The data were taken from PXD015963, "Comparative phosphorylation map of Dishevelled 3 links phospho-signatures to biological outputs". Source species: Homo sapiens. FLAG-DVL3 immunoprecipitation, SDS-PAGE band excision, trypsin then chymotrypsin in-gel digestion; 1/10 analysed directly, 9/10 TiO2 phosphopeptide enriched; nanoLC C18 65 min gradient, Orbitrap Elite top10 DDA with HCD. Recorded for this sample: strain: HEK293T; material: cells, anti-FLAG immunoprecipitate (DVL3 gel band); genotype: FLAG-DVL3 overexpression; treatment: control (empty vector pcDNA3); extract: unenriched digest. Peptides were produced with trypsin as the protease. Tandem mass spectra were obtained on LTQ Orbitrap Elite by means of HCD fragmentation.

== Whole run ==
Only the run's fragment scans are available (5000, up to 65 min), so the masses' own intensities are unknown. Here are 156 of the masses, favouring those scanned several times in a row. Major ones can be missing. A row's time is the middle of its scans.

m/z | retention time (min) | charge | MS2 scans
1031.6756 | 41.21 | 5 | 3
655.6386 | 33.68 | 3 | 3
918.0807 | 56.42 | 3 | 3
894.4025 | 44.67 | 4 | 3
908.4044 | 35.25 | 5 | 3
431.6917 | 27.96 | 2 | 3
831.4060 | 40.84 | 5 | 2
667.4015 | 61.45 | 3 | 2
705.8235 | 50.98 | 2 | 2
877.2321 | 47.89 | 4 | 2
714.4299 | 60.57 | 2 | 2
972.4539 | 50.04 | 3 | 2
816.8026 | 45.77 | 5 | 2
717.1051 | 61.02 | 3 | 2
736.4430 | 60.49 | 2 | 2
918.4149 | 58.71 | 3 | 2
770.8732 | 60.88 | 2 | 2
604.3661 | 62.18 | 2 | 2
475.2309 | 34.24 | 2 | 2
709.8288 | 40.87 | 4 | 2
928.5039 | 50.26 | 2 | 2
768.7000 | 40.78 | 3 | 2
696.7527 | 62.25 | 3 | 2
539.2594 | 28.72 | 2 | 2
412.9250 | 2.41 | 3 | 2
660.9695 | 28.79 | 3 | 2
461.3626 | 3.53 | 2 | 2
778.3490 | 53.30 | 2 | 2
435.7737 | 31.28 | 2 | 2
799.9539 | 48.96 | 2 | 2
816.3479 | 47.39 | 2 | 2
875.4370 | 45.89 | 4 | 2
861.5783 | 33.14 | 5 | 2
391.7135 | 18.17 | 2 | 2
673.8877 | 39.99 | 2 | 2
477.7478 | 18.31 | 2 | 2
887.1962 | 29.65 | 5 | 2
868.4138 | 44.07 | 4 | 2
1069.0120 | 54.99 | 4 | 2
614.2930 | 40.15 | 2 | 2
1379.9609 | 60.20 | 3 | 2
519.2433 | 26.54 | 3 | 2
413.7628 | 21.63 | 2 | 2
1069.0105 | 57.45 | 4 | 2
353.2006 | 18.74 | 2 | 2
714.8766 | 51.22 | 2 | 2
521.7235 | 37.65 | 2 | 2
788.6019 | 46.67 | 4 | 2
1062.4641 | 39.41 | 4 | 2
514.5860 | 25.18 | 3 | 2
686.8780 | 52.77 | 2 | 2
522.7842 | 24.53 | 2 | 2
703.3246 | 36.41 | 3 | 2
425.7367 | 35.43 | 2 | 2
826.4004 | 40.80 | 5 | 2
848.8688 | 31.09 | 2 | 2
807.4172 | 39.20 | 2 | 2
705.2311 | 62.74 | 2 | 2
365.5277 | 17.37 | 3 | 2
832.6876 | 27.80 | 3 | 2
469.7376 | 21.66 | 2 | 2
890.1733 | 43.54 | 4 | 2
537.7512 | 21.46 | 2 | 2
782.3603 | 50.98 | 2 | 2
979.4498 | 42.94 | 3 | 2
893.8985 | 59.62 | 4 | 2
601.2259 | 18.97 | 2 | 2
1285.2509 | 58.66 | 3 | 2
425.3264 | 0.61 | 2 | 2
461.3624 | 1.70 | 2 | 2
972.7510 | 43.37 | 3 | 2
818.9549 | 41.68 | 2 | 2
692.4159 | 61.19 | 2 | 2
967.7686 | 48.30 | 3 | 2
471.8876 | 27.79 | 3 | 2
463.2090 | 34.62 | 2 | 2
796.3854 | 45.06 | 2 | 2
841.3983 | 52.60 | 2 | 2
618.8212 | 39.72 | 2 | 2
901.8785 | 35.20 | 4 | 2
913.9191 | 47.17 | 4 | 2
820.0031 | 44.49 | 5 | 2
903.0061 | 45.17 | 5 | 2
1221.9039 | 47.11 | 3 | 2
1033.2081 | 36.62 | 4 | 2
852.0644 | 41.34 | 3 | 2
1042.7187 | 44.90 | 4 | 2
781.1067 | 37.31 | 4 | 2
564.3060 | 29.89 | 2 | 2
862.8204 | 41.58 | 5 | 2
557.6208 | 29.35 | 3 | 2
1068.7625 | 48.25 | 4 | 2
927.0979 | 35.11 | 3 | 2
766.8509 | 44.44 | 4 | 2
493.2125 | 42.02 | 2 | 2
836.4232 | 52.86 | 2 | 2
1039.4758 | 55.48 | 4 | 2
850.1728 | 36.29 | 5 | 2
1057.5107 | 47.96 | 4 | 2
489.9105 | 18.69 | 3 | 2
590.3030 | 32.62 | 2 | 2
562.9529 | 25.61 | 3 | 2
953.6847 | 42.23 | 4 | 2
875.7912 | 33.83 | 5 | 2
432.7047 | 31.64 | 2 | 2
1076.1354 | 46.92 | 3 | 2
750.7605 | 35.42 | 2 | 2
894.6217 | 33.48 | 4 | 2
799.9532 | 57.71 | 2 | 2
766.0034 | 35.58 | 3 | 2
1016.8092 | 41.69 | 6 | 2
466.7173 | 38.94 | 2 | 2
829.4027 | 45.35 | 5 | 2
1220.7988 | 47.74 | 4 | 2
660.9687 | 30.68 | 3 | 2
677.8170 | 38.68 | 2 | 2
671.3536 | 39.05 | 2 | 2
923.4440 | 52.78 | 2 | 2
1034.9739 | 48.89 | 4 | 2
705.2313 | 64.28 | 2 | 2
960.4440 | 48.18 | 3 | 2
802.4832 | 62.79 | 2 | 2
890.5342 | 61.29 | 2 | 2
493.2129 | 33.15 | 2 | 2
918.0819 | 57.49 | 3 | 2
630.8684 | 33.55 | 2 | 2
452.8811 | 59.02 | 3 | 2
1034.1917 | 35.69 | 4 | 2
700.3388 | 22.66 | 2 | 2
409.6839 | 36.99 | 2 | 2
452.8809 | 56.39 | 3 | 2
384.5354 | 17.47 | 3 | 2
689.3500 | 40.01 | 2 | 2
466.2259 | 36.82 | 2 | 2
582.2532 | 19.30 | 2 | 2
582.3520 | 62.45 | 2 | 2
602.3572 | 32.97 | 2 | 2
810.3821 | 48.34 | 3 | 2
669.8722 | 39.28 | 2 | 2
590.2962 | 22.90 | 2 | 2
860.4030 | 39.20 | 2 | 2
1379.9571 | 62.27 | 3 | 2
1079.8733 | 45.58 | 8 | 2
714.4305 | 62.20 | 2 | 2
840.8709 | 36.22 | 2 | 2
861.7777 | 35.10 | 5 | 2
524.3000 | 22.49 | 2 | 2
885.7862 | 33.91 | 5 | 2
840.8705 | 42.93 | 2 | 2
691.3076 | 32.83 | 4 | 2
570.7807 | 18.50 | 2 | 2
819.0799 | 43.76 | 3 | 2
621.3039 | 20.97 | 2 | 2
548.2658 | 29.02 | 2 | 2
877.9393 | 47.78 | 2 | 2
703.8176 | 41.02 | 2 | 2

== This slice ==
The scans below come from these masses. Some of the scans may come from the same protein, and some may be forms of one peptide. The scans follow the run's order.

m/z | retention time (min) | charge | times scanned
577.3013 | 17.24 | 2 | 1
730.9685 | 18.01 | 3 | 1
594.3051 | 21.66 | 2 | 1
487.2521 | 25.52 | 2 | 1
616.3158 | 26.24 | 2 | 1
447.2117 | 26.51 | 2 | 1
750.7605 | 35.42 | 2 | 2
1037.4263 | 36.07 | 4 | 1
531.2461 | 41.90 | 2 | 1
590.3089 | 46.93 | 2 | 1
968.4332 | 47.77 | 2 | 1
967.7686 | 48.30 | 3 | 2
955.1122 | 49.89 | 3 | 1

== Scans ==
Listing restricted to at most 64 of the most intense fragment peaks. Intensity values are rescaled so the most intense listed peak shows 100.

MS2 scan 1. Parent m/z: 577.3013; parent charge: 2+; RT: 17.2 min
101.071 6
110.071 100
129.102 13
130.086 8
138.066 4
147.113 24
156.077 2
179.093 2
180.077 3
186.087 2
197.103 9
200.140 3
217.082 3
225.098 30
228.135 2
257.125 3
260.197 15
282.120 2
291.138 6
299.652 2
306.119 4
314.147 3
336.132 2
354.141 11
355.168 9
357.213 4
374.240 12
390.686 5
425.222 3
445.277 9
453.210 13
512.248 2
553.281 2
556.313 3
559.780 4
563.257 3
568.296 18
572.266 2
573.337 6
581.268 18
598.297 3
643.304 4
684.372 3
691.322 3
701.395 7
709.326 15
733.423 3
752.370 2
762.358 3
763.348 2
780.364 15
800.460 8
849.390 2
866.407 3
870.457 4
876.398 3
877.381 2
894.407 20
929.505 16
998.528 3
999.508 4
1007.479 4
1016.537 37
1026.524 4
Assignment: HSEVQQANLK (0.99)
Source protein: Coatomer subunit beta' (COPB2, P35606)
Fragment assignments: 147.113: y1; 260.197: y2; 374.240: y3; 445.277: y4; 573.337: y5; 701.395: y6; 800.460: y7; 929.505: y8; 1016.537: y9; 225.098: b2; 354.141: b3; 453.210: b4; 581.268: b5; 291.138: b5++; 709.326: b6; 355.168: b6++; 780.364: b7; 390.686: b7++; 894.407: b8; 129.102: y1-H2O; 130.086: y1-NH3; 357.213: y3-NH3; 556.313: y5-NH3; 684.372: y6-NH3; 998.528: y9-H2O; 999.508: y9-NH3; 336.132: b3-H2O; 563.257: b5-H2O; 691.322: b6-H2O; 762.358: b7-H2O; 876.398: b8-H2O; 877.381: b8-NH3; 197.103: a2; 752.370: a7; 866.407: a8; 568.296: precursor-H2O++; 186.087: int. AN; 200.140: int. VQ-CO; 217.082: int. SE; 228.135: int. VQ; 257.125: int. QQ; 314.147: int. QAN; 101.071: immonium Q; 110.071: immonium H

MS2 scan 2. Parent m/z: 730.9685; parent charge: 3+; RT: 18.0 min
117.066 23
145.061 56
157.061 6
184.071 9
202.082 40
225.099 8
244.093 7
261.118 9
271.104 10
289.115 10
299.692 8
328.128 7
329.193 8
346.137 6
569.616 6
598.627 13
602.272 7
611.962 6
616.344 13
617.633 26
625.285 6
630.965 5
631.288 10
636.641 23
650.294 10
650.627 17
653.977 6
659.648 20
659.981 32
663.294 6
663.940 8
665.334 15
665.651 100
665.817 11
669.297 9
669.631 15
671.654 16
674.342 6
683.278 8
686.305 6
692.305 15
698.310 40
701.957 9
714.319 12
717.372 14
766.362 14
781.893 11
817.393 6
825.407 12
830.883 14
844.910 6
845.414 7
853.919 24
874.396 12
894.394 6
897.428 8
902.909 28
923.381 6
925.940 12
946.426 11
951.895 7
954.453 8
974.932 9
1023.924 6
Assignment: SGGSGSESDHTTRS[Phospho]S[Phospho]LRGPR (0.30); SGGSGSESDHT[Phospho]TRSS[Phospho]LRGPR (0.15); SGGSGSESDHTT[Phospho]RSS[Phospho]LRGPR (0.15); SGGSGSESDHT[Phospho]TRS[Phospho]SLRGPR (0.10)
These differ only in where the modification sits.
Source protein: Segment polarity protein dishevelled homolog DVL-3 (DVL3, Q92997), if the peptide is right
Fragment assignments, taking the likeliest candidate: 329.193: y3; 299.692: y5++; 714.319: y11++; 923.381: y15++; 951.895: y16++; 663.940: y17+++; 1023.924: y18++; 701.957: y19+++; 145.061: b2; 202.082: b3; 289.115: b4; 346.137: b5; 665.334: y11-H3PO4++; 766.362: y13-H3PO4++; 830.883: y14-H3PO4++; 874.396: y15-H3PO4++; 902.909: y16-H3PO4++; 946.426: y17-H3PO4++; 974.932: y18-H3PO4++; 184.071: b3-H2O; 271.104: b4-H2O; 328.128: b5-H2O; 117.066: a2; 261.118: a4; 698.310: precursor-H3PO4+++

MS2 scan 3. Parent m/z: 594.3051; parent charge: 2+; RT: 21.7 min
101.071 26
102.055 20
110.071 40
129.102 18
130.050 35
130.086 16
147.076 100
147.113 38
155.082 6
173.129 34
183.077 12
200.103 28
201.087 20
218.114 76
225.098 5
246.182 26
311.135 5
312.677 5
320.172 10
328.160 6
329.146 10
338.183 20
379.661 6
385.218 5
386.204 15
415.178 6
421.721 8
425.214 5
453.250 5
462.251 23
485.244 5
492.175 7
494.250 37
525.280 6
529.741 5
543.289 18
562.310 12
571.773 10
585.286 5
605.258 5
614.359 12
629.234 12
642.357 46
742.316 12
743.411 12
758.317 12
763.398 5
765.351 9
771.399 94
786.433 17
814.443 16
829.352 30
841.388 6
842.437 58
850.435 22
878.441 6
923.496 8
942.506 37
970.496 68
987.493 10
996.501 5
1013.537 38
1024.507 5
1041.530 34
Assignment: SIHSDM[Oxidation]AAIVK (0.99)
Source protein: Segment polarity protein dishevelled homolog DVL-3 (DVL3, Q92997)
Fragment assignments: 147.113: y1; 246.182: y2; 763.398: y7; 850.435: y8; 987.493: y9; 494.250: y9++; 338.183: b3; 425.214: b4; 758.317: b7; 379.661: b7++; 829.352: b8; 415.178: b8++; 129.102: y1-H2O; 130.086: y1-NH3; 786.433: y8-CH4SO; 923.496: y9-CH4SO; 462.251: y9-CH4SO++; 485.244: y9-H2O++; 320.172: b3-H2O; 765.351: b8-CH4SO; 878.441: b9-CH4SO; 173.129: a2; 562.310: precursor-CH4SO++; 110.071: immonium H

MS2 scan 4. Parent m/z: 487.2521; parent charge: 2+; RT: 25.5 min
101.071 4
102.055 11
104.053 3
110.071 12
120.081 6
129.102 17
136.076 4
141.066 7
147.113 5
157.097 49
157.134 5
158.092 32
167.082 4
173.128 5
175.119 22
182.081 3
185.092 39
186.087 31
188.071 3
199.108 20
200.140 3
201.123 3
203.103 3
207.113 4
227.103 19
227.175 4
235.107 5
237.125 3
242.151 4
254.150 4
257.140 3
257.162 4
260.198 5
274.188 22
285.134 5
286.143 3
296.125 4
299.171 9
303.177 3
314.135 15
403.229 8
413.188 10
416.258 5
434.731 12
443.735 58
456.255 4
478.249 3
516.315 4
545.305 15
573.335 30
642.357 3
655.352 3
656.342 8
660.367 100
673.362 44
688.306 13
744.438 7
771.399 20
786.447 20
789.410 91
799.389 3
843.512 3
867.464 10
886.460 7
Assignment: SPESGLEVR (0.99)
Source protein: Segment polarity protein dishevelled homolog DVL-3 (DVL3, Q92997)
Fragment assignments: 175.119: y1; 274.188: y2; 403.229: y3; 516.315: y4; 573.335: y5; 660.367: y6; 789.410: y7; 886.460: y8; 443.735: y8++; 185.092: b2; 314.135: b3; 799.389: b8; 158.092: y1-NH3; 257.162: y2-NH3; 642.357: y6-H2O; 771.399: y7-H2O; 434.731: y8-H2O++; 167.082: b2-H2O; 296.125: b3-H2O; 157.097: a2; 478.249: precursor-H2O++; 199.108: int. PE-CO; 227.103: int. PE; 102.055: immonium E

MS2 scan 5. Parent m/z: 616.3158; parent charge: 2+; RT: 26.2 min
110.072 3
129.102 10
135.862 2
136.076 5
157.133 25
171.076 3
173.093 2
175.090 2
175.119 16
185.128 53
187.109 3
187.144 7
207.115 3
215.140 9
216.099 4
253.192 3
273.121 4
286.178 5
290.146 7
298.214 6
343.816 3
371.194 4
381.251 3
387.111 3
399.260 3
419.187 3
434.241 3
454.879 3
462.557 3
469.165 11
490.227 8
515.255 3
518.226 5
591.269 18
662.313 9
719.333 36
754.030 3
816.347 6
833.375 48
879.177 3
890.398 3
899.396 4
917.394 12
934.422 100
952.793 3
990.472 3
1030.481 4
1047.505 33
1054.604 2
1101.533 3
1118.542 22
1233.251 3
Assignment: IAITNGATAEDR (0.99)
Source protein: Oxysterol-binding protein-related protein 11 (OSBPL11, Q9BXB4)
Fragment assignments: 175.119: y1; 290.146: y2; 419.187: y3; 490.227: y4; 591.269: y5; 662.313: y6; 719.333: y7; 833.375: y8; 934.422: y9; 1047.505: y10; 1118.542: y11; 185.128: b2; 298.214: b3; 399.260: b4; 273.121: y2-NH3; 816.347: y8-NH3; 917.394: y9-NH3; 1030.481: y10-NH3; 515.255: y10-H2O++; 381.251: b4-H2O; 157.133: a2; 173.093: int. AT; 187.144: int. IT-CO; 215.140: int. IT; 216.099: int. TN; 286.178: int. AIT

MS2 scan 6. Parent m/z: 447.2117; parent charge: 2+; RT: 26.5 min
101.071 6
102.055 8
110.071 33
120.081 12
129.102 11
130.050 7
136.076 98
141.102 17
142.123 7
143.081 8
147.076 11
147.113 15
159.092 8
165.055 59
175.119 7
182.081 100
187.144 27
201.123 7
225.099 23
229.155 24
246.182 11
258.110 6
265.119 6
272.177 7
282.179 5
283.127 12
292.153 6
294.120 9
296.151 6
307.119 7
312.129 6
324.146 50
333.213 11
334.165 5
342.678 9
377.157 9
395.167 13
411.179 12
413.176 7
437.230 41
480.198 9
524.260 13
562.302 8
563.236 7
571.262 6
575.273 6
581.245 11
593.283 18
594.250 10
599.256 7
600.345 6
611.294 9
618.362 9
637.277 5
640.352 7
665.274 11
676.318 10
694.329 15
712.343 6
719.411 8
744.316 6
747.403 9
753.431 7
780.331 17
Assignment: IWHSSTY (0.99)
Source protein: Coatomer subunit beta' (COPB2, P35606)
Fragment assignments: 182.081: y1; 283.127: y2; 594.250: y5; 780.331: y6; 437.230: b3; 524.260: b4; 611.294: b5; 712.343: b6; 265.119: y2-H2O; 593.283: b5-H2O; 694.329: b6-H2O; 272.177: a2; 225.099: int. HS; 294.120: int. HSS-H2O; 296.151: int. WH-CO; 312.129: int. HSS; 324.146: int. WH; 411.179: int. WHS; 413.176: int. HSST; 110.071: immonium H; 136.076: immonium Y; 159.092: immonium W

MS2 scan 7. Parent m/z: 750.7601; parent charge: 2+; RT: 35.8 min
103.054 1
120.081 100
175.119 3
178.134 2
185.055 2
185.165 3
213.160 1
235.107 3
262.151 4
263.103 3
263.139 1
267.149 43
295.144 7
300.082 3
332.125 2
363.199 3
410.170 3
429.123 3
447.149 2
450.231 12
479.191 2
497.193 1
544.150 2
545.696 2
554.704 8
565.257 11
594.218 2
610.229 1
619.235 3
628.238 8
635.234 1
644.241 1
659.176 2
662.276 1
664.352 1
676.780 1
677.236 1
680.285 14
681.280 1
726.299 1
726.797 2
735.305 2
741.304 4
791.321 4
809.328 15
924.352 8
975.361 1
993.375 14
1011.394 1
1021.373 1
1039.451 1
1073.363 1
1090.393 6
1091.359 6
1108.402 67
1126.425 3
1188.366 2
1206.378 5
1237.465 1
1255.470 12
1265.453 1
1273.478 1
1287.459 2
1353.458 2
Assignment: FFDS[Phospho]DEDDSTSR (0.99)
Source protein: Segment polarity protein dishevelled homolog DVL-3 (DVL3, Q92997)
Fragment assignments: 175.119: y1; 262.151: y2; 363.199: y3; 450.231: y4; 565.257: y5; 680.285: y6; 809.328: y7; 924.352: y8; 1091.359: y9; 1206.378: y10; 1353.458: y11; 295.144: b2; 410.170: b3; 662.276: y6-H2O; 791.321: y7-H2O; 993.375: y9-H3PO4; 497.193: y9-H3PO4++; 1108.402: y10-H3PO4; 1188.366: y10-H2O; 554.704: y10-H3PO4++; 1255.470: y11-H3PO4; 628.238: y11-H3PO4++; 479.191: b4-H3PO4; 594.218: b5-H3PO4; 267.149: a2; 235.107: int. FD-CO; 263.103: int. FD; 120.081: immonium F

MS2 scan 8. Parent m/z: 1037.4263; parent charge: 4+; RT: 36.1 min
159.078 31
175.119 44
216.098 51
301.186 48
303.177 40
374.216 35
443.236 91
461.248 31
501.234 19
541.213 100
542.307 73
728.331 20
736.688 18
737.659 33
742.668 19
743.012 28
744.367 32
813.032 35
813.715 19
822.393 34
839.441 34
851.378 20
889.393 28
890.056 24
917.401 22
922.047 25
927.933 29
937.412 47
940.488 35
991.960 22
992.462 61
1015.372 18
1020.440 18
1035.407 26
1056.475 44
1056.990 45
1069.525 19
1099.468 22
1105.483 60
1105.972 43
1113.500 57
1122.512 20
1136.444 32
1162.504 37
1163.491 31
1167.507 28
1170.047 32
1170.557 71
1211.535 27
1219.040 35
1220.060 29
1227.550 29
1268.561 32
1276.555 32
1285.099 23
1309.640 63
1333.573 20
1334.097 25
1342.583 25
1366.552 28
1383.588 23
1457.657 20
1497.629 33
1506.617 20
Assignment: TGGIGDSRPPSFHPHAGGGS[Phospho]QENLDNDTETDS[Phospho]LVS[Phospho]AQR (0.70)
Source protein: Segment polarity protein dishevelled homolog DVL-3 (DVL3, Q92997), if the peptide is right
Fragment assignments: 175.119: y1; 303.177: y2; 374.216: y3; 541.213: y4; 1035.407: y8; 1136.444: y9; 1366.552: y11; 159.078: b2; 216.098: b3; 501.234: b6; 744.367: b8; 1309.640: b13; 1105.483: b22++; 1162.504: b23++; 1219.040: b24++; 813.032: b24+++; 1276.555: b25++; 851.378: b25+++; 1333.573: b26++; 889.393: b26+++; 443.236: y4-H3PO4; 542.307: y5-H3PO4; 822.393: y7-H3PO4; 937.412: y8-H3PO4; 1167.507: y10-H3PO4; 1268.561: y11-H3PO4; 1383.588: y12-H3PO4; 1497.629: y13-H3PO4; 927.933: b20-H3PO4++; 991.960: b21-H3PO4++; 1056.475: b22-H3PO4++; 1113.500: b23-H3PO4++; 1170.047: b24-H3PO4++; 1227.550: b25-H3PO4++; 1170.557: b24-H3PO4++ iso1

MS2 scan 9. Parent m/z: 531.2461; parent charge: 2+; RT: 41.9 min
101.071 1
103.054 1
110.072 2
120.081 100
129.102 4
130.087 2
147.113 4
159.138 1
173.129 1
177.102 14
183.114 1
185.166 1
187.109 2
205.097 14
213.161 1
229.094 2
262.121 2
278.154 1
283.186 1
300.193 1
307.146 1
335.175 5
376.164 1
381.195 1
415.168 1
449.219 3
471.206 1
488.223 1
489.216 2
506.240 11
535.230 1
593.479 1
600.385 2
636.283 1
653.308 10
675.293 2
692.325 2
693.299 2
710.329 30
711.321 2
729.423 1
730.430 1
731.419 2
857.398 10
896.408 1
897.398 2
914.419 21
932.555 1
Assignment: FGFGFGNGMK (0.99)
Source protein: A-kinase anchor protein 8-like (AKAP8L, Q9ULX6)
Fragment assignments: 147.113: y1; 278.154: y2; 335.175: y3; 449.219: y4; 506.240: y5; 653.308: y6; 710.329: y7; 857.398: y8; 914.419: y9; 205.097: b2; 129.102: y1-H2O; 130.087: y1-NH3; 489.216: y5-NH3; 636.283: y6-NH3; 693.299: y7-NH3; 897.398: y9-NH3; 177.102: a2; 229.094: int. GNG; 262.121: int. GFG; 376.164: int. GFGN; 120.081: immonium F

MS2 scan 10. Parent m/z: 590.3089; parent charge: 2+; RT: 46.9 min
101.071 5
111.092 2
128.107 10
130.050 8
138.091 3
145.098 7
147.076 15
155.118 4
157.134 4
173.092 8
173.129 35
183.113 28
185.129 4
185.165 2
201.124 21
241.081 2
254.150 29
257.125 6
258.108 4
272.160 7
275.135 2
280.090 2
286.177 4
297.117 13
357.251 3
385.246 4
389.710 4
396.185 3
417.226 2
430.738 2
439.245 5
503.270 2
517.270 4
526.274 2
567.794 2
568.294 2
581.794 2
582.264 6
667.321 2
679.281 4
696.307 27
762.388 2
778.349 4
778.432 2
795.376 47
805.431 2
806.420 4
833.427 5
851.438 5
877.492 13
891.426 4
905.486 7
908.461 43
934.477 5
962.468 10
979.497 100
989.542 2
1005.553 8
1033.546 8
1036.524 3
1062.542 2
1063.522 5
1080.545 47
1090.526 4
Assignment: unknown

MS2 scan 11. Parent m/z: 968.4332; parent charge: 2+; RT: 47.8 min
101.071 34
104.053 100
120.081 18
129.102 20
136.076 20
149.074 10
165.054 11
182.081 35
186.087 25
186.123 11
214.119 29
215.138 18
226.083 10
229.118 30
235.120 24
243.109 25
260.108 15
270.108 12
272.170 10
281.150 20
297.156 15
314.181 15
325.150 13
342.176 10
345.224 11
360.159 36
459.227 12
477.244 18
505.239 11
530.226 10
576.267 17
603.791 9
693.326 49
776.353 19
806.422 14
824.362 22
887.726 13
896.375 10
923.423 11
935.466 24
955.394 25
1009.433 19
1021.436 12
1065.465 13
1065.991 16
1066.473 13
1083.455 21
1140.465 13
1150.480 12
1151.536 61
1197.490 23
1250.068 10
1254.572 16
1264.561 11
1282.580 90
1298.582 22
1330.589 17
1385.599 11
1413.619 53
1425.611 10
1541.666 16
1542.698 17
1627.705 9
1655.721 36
Assignment: LDMVPHLETDMMQGGVY (0.99)
Source protein: A-kinase anchor protein 8-like (AKAP8L, Q9ULX6)
Fragment assignments: 182.081: y1; 281.150: y2; 229.118: b2; 360.159: b3; 459.227: b4; 806.422: b7; 935.466: b8; 1151.536: b10; 576.267: b10++; 1282.580: b11; 1413.619: b12; 1541.666: b13; 1655.721: b15; 1264.561: b11-H2O; 186.087: int. QG; 214.119: int. GGV; 235.120: int. PH; 243.109: int. QGG; 260.108: int. MQ; 342.176: int. QGGV; 477.244: int. PHLE; 101.071: immonium Q; 104.053: immonium M; 136.076: immonium Y

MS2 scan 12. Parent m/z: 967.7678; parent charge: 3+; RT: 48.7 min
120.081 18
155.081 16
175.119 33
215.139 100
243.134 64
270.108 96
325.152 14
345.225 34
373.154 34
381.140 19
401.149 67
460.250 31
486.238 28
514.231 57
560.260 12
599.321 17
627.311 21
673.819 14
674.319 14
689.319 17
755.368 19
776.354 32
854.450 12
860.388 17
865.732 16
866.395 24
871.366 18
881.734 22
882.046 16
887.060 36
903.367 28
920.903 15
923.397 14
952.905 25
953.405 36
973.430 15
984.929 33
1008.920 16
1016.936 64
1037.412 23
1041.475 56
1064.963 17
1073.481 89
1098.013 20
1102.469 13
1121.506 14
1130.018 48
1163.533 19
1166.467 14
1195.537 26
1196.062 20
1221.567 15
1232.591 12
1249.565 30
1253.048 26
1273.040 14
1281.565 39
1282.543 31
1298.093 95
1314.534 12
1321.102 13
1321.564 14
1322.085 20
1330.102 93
Assignment: IEPGDMLLQVNEINFENM[Oxidation]SNDDAVR + a sodium ion in place of a proton (+21.982 Da) (site open) (0.90)
Source protein: Segment polarity protein dishevelled homolog DVL-3 (DVL3, Q92997)
Fragment assignments: 175.119: y1; 345.225: y3; 460.250: y4; 689.319: y6; 776.354: y7; 923.397: y8; 1166.467: y10; 903.367: y15++; 952.905: y16++; 1016.936: y17++; 1073.481: y18++; 1130.018: y19++; 1195.537: y20++; 1253.048: y21++; 1281.565: y22++; 1330.102: y23++; 887.060: y23+++; 243.134: b2; 973.430: y9-CH4SO; 1102.469: y10-CH4SO; 871.366: y15-CH4SO++; 920.903: y16-CH4SO++; 984.929: y17-CH4SO++; 1041.475: y18-CH4SO++; 1064.963: y18-NH3++; 1098.013: y19-CH4SO++; 1121.506: y19-NH3++; 1163.533: y20-CH4SO++; 1249.565: y22-CH4SO++; 1273.040: y22-NH3++; 1298.093: y23-CH4SO++; 1321.564: y23-NH3++; 215.139: a2; 155.081: int. PG; 270.108: int. PGD; 401.149: int. PGDM; 514.231: int. PGDML; 120.081: immonium F; 953.405: y16++ iso1

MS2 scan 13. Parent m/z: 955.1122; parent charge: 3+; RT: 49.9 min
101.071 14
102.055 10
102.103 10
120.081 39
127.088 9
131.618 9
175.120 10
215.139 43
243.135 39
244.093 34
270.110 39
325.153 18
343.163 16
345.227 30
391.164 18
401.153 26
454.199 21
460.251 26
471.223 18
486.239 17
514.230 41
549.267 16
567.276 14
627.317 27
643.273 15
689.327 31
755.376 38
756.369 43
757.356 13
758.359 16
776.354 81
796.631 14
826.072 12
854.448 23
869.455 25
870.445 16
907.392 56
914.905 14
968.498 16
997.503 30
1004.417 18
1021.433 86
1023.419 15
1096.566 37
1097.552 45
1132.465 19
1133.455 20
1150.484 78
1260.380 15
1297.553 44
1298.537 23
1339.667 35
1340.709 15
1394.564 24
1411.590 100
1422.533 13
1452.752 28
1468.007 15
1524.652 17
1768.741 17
Relative to scan 12, the neutral mass is about 37.97 Da lighter. Shared peaks include scan 12's b2, y1, y3, y4, y6 and y7.
Assignment: IEPGDMLLQVNEINFENMSNDDAVR (0.99)
Source protein: Segment polarity protein dishevelled homolog DVL-3 (DVL3, Q92997)
Fragment assignments: 175.120: y1; 345.227: y3; 460.251: y4; 689.327: y6; 776.354: y7; 907.392: y8; 454.199: y8++; 1021.433: y9; 1150.484: y10; 1297.553: y11; 1411.590: y12; 1524.652: y13; 243.135: b2; 643.273: b6; 756.369: b7; 869.455: b8; 997.503: b9; 1096.566: b10; 1339.667: b12; 1452.752: b13; 1004.417: y9-NH3; 1132.465: y10-H2O; 1133.455: y10-NH3; 1394.564: y12-NH3; 215.139: a2; 244.093: int. NE; 270.110: int. PGD; 325.153: int. VNE-H2O; 343.163: int. VNE; 391.164: int. NFE; 471.223: int. QVNE; 514.230: int. PGDML; 627.317: int. PGDMLL; 101.071: immonium Q; 102.055: immonium E; 120.081: immonium F

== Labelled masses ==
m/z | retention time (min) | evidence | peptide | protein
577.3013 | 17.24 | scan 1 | HSEVQQANLK | COPB2
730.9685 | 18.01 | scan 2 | SGGSGSESDHTTRS[Phospho]S[Phospho]LRGPR (only a guess) | DVL3, if the peptide is right
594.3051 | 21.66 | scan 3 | SIHSDM[Oxidation]AAIVK | DVL3
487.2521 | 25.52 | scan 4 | SPESGLEVR | DVL3
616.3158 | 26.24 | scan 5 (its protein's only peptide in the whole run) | IAITNGATAEDR | OSBPL11 (rests on one peptide)
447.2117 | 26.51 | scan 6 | IWHSSTY | COPB2
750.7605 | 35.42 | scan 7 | FFDS[Phospho]DEDDSTSR | DVL3
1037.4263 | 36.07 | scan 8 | TGGIGDSRPPSFHPHAGGGS[Phospho]QENLDNDTETDS[Phospho]LVS[Phospho]AQR (uncertain) | DVL3, if the peptide is right
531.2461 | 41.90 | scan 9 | FGFGFGNGMK | AKAP8L
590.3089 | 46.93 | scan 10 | unknown | -
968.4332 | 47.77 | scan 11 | LDMVPHLETDMMQGGVY | AKAP8L
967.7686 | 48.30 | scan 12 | IEPGDMLLQVNEINFENM[Oxidation]SNDDAVR, carrying a sodium ion in place of a proton (+21.982 Da) at an undetermined site | DVL3
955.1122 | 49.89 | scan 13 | IEPGDMLLQVNEINFENMSNDDAVR | DVL3

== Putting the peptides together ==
- Scans 1 and 6: 2 peptides of Coatomer subunit beta' (COPB2, P35606). These scans cover residues 255-261 and 319-328 of its 906 residues.
- Scans 3, 4, 7, 12 and 13: 4 peptides of Segment polarity protein dishevelled homolog DVL-3 (DVL3, Q92997). These scans cover residues 189-200, 293-317, 407-417 and 421-429 of its 716 residues. Scans 2 and 8 may belong here too.
- Scans 9 and 11: 2 peptides of A-kinase anchor protein 8-like (AKAP8L, Q9ULX6). These scans cover residues 99-115 and 248-257 of its 646 residues.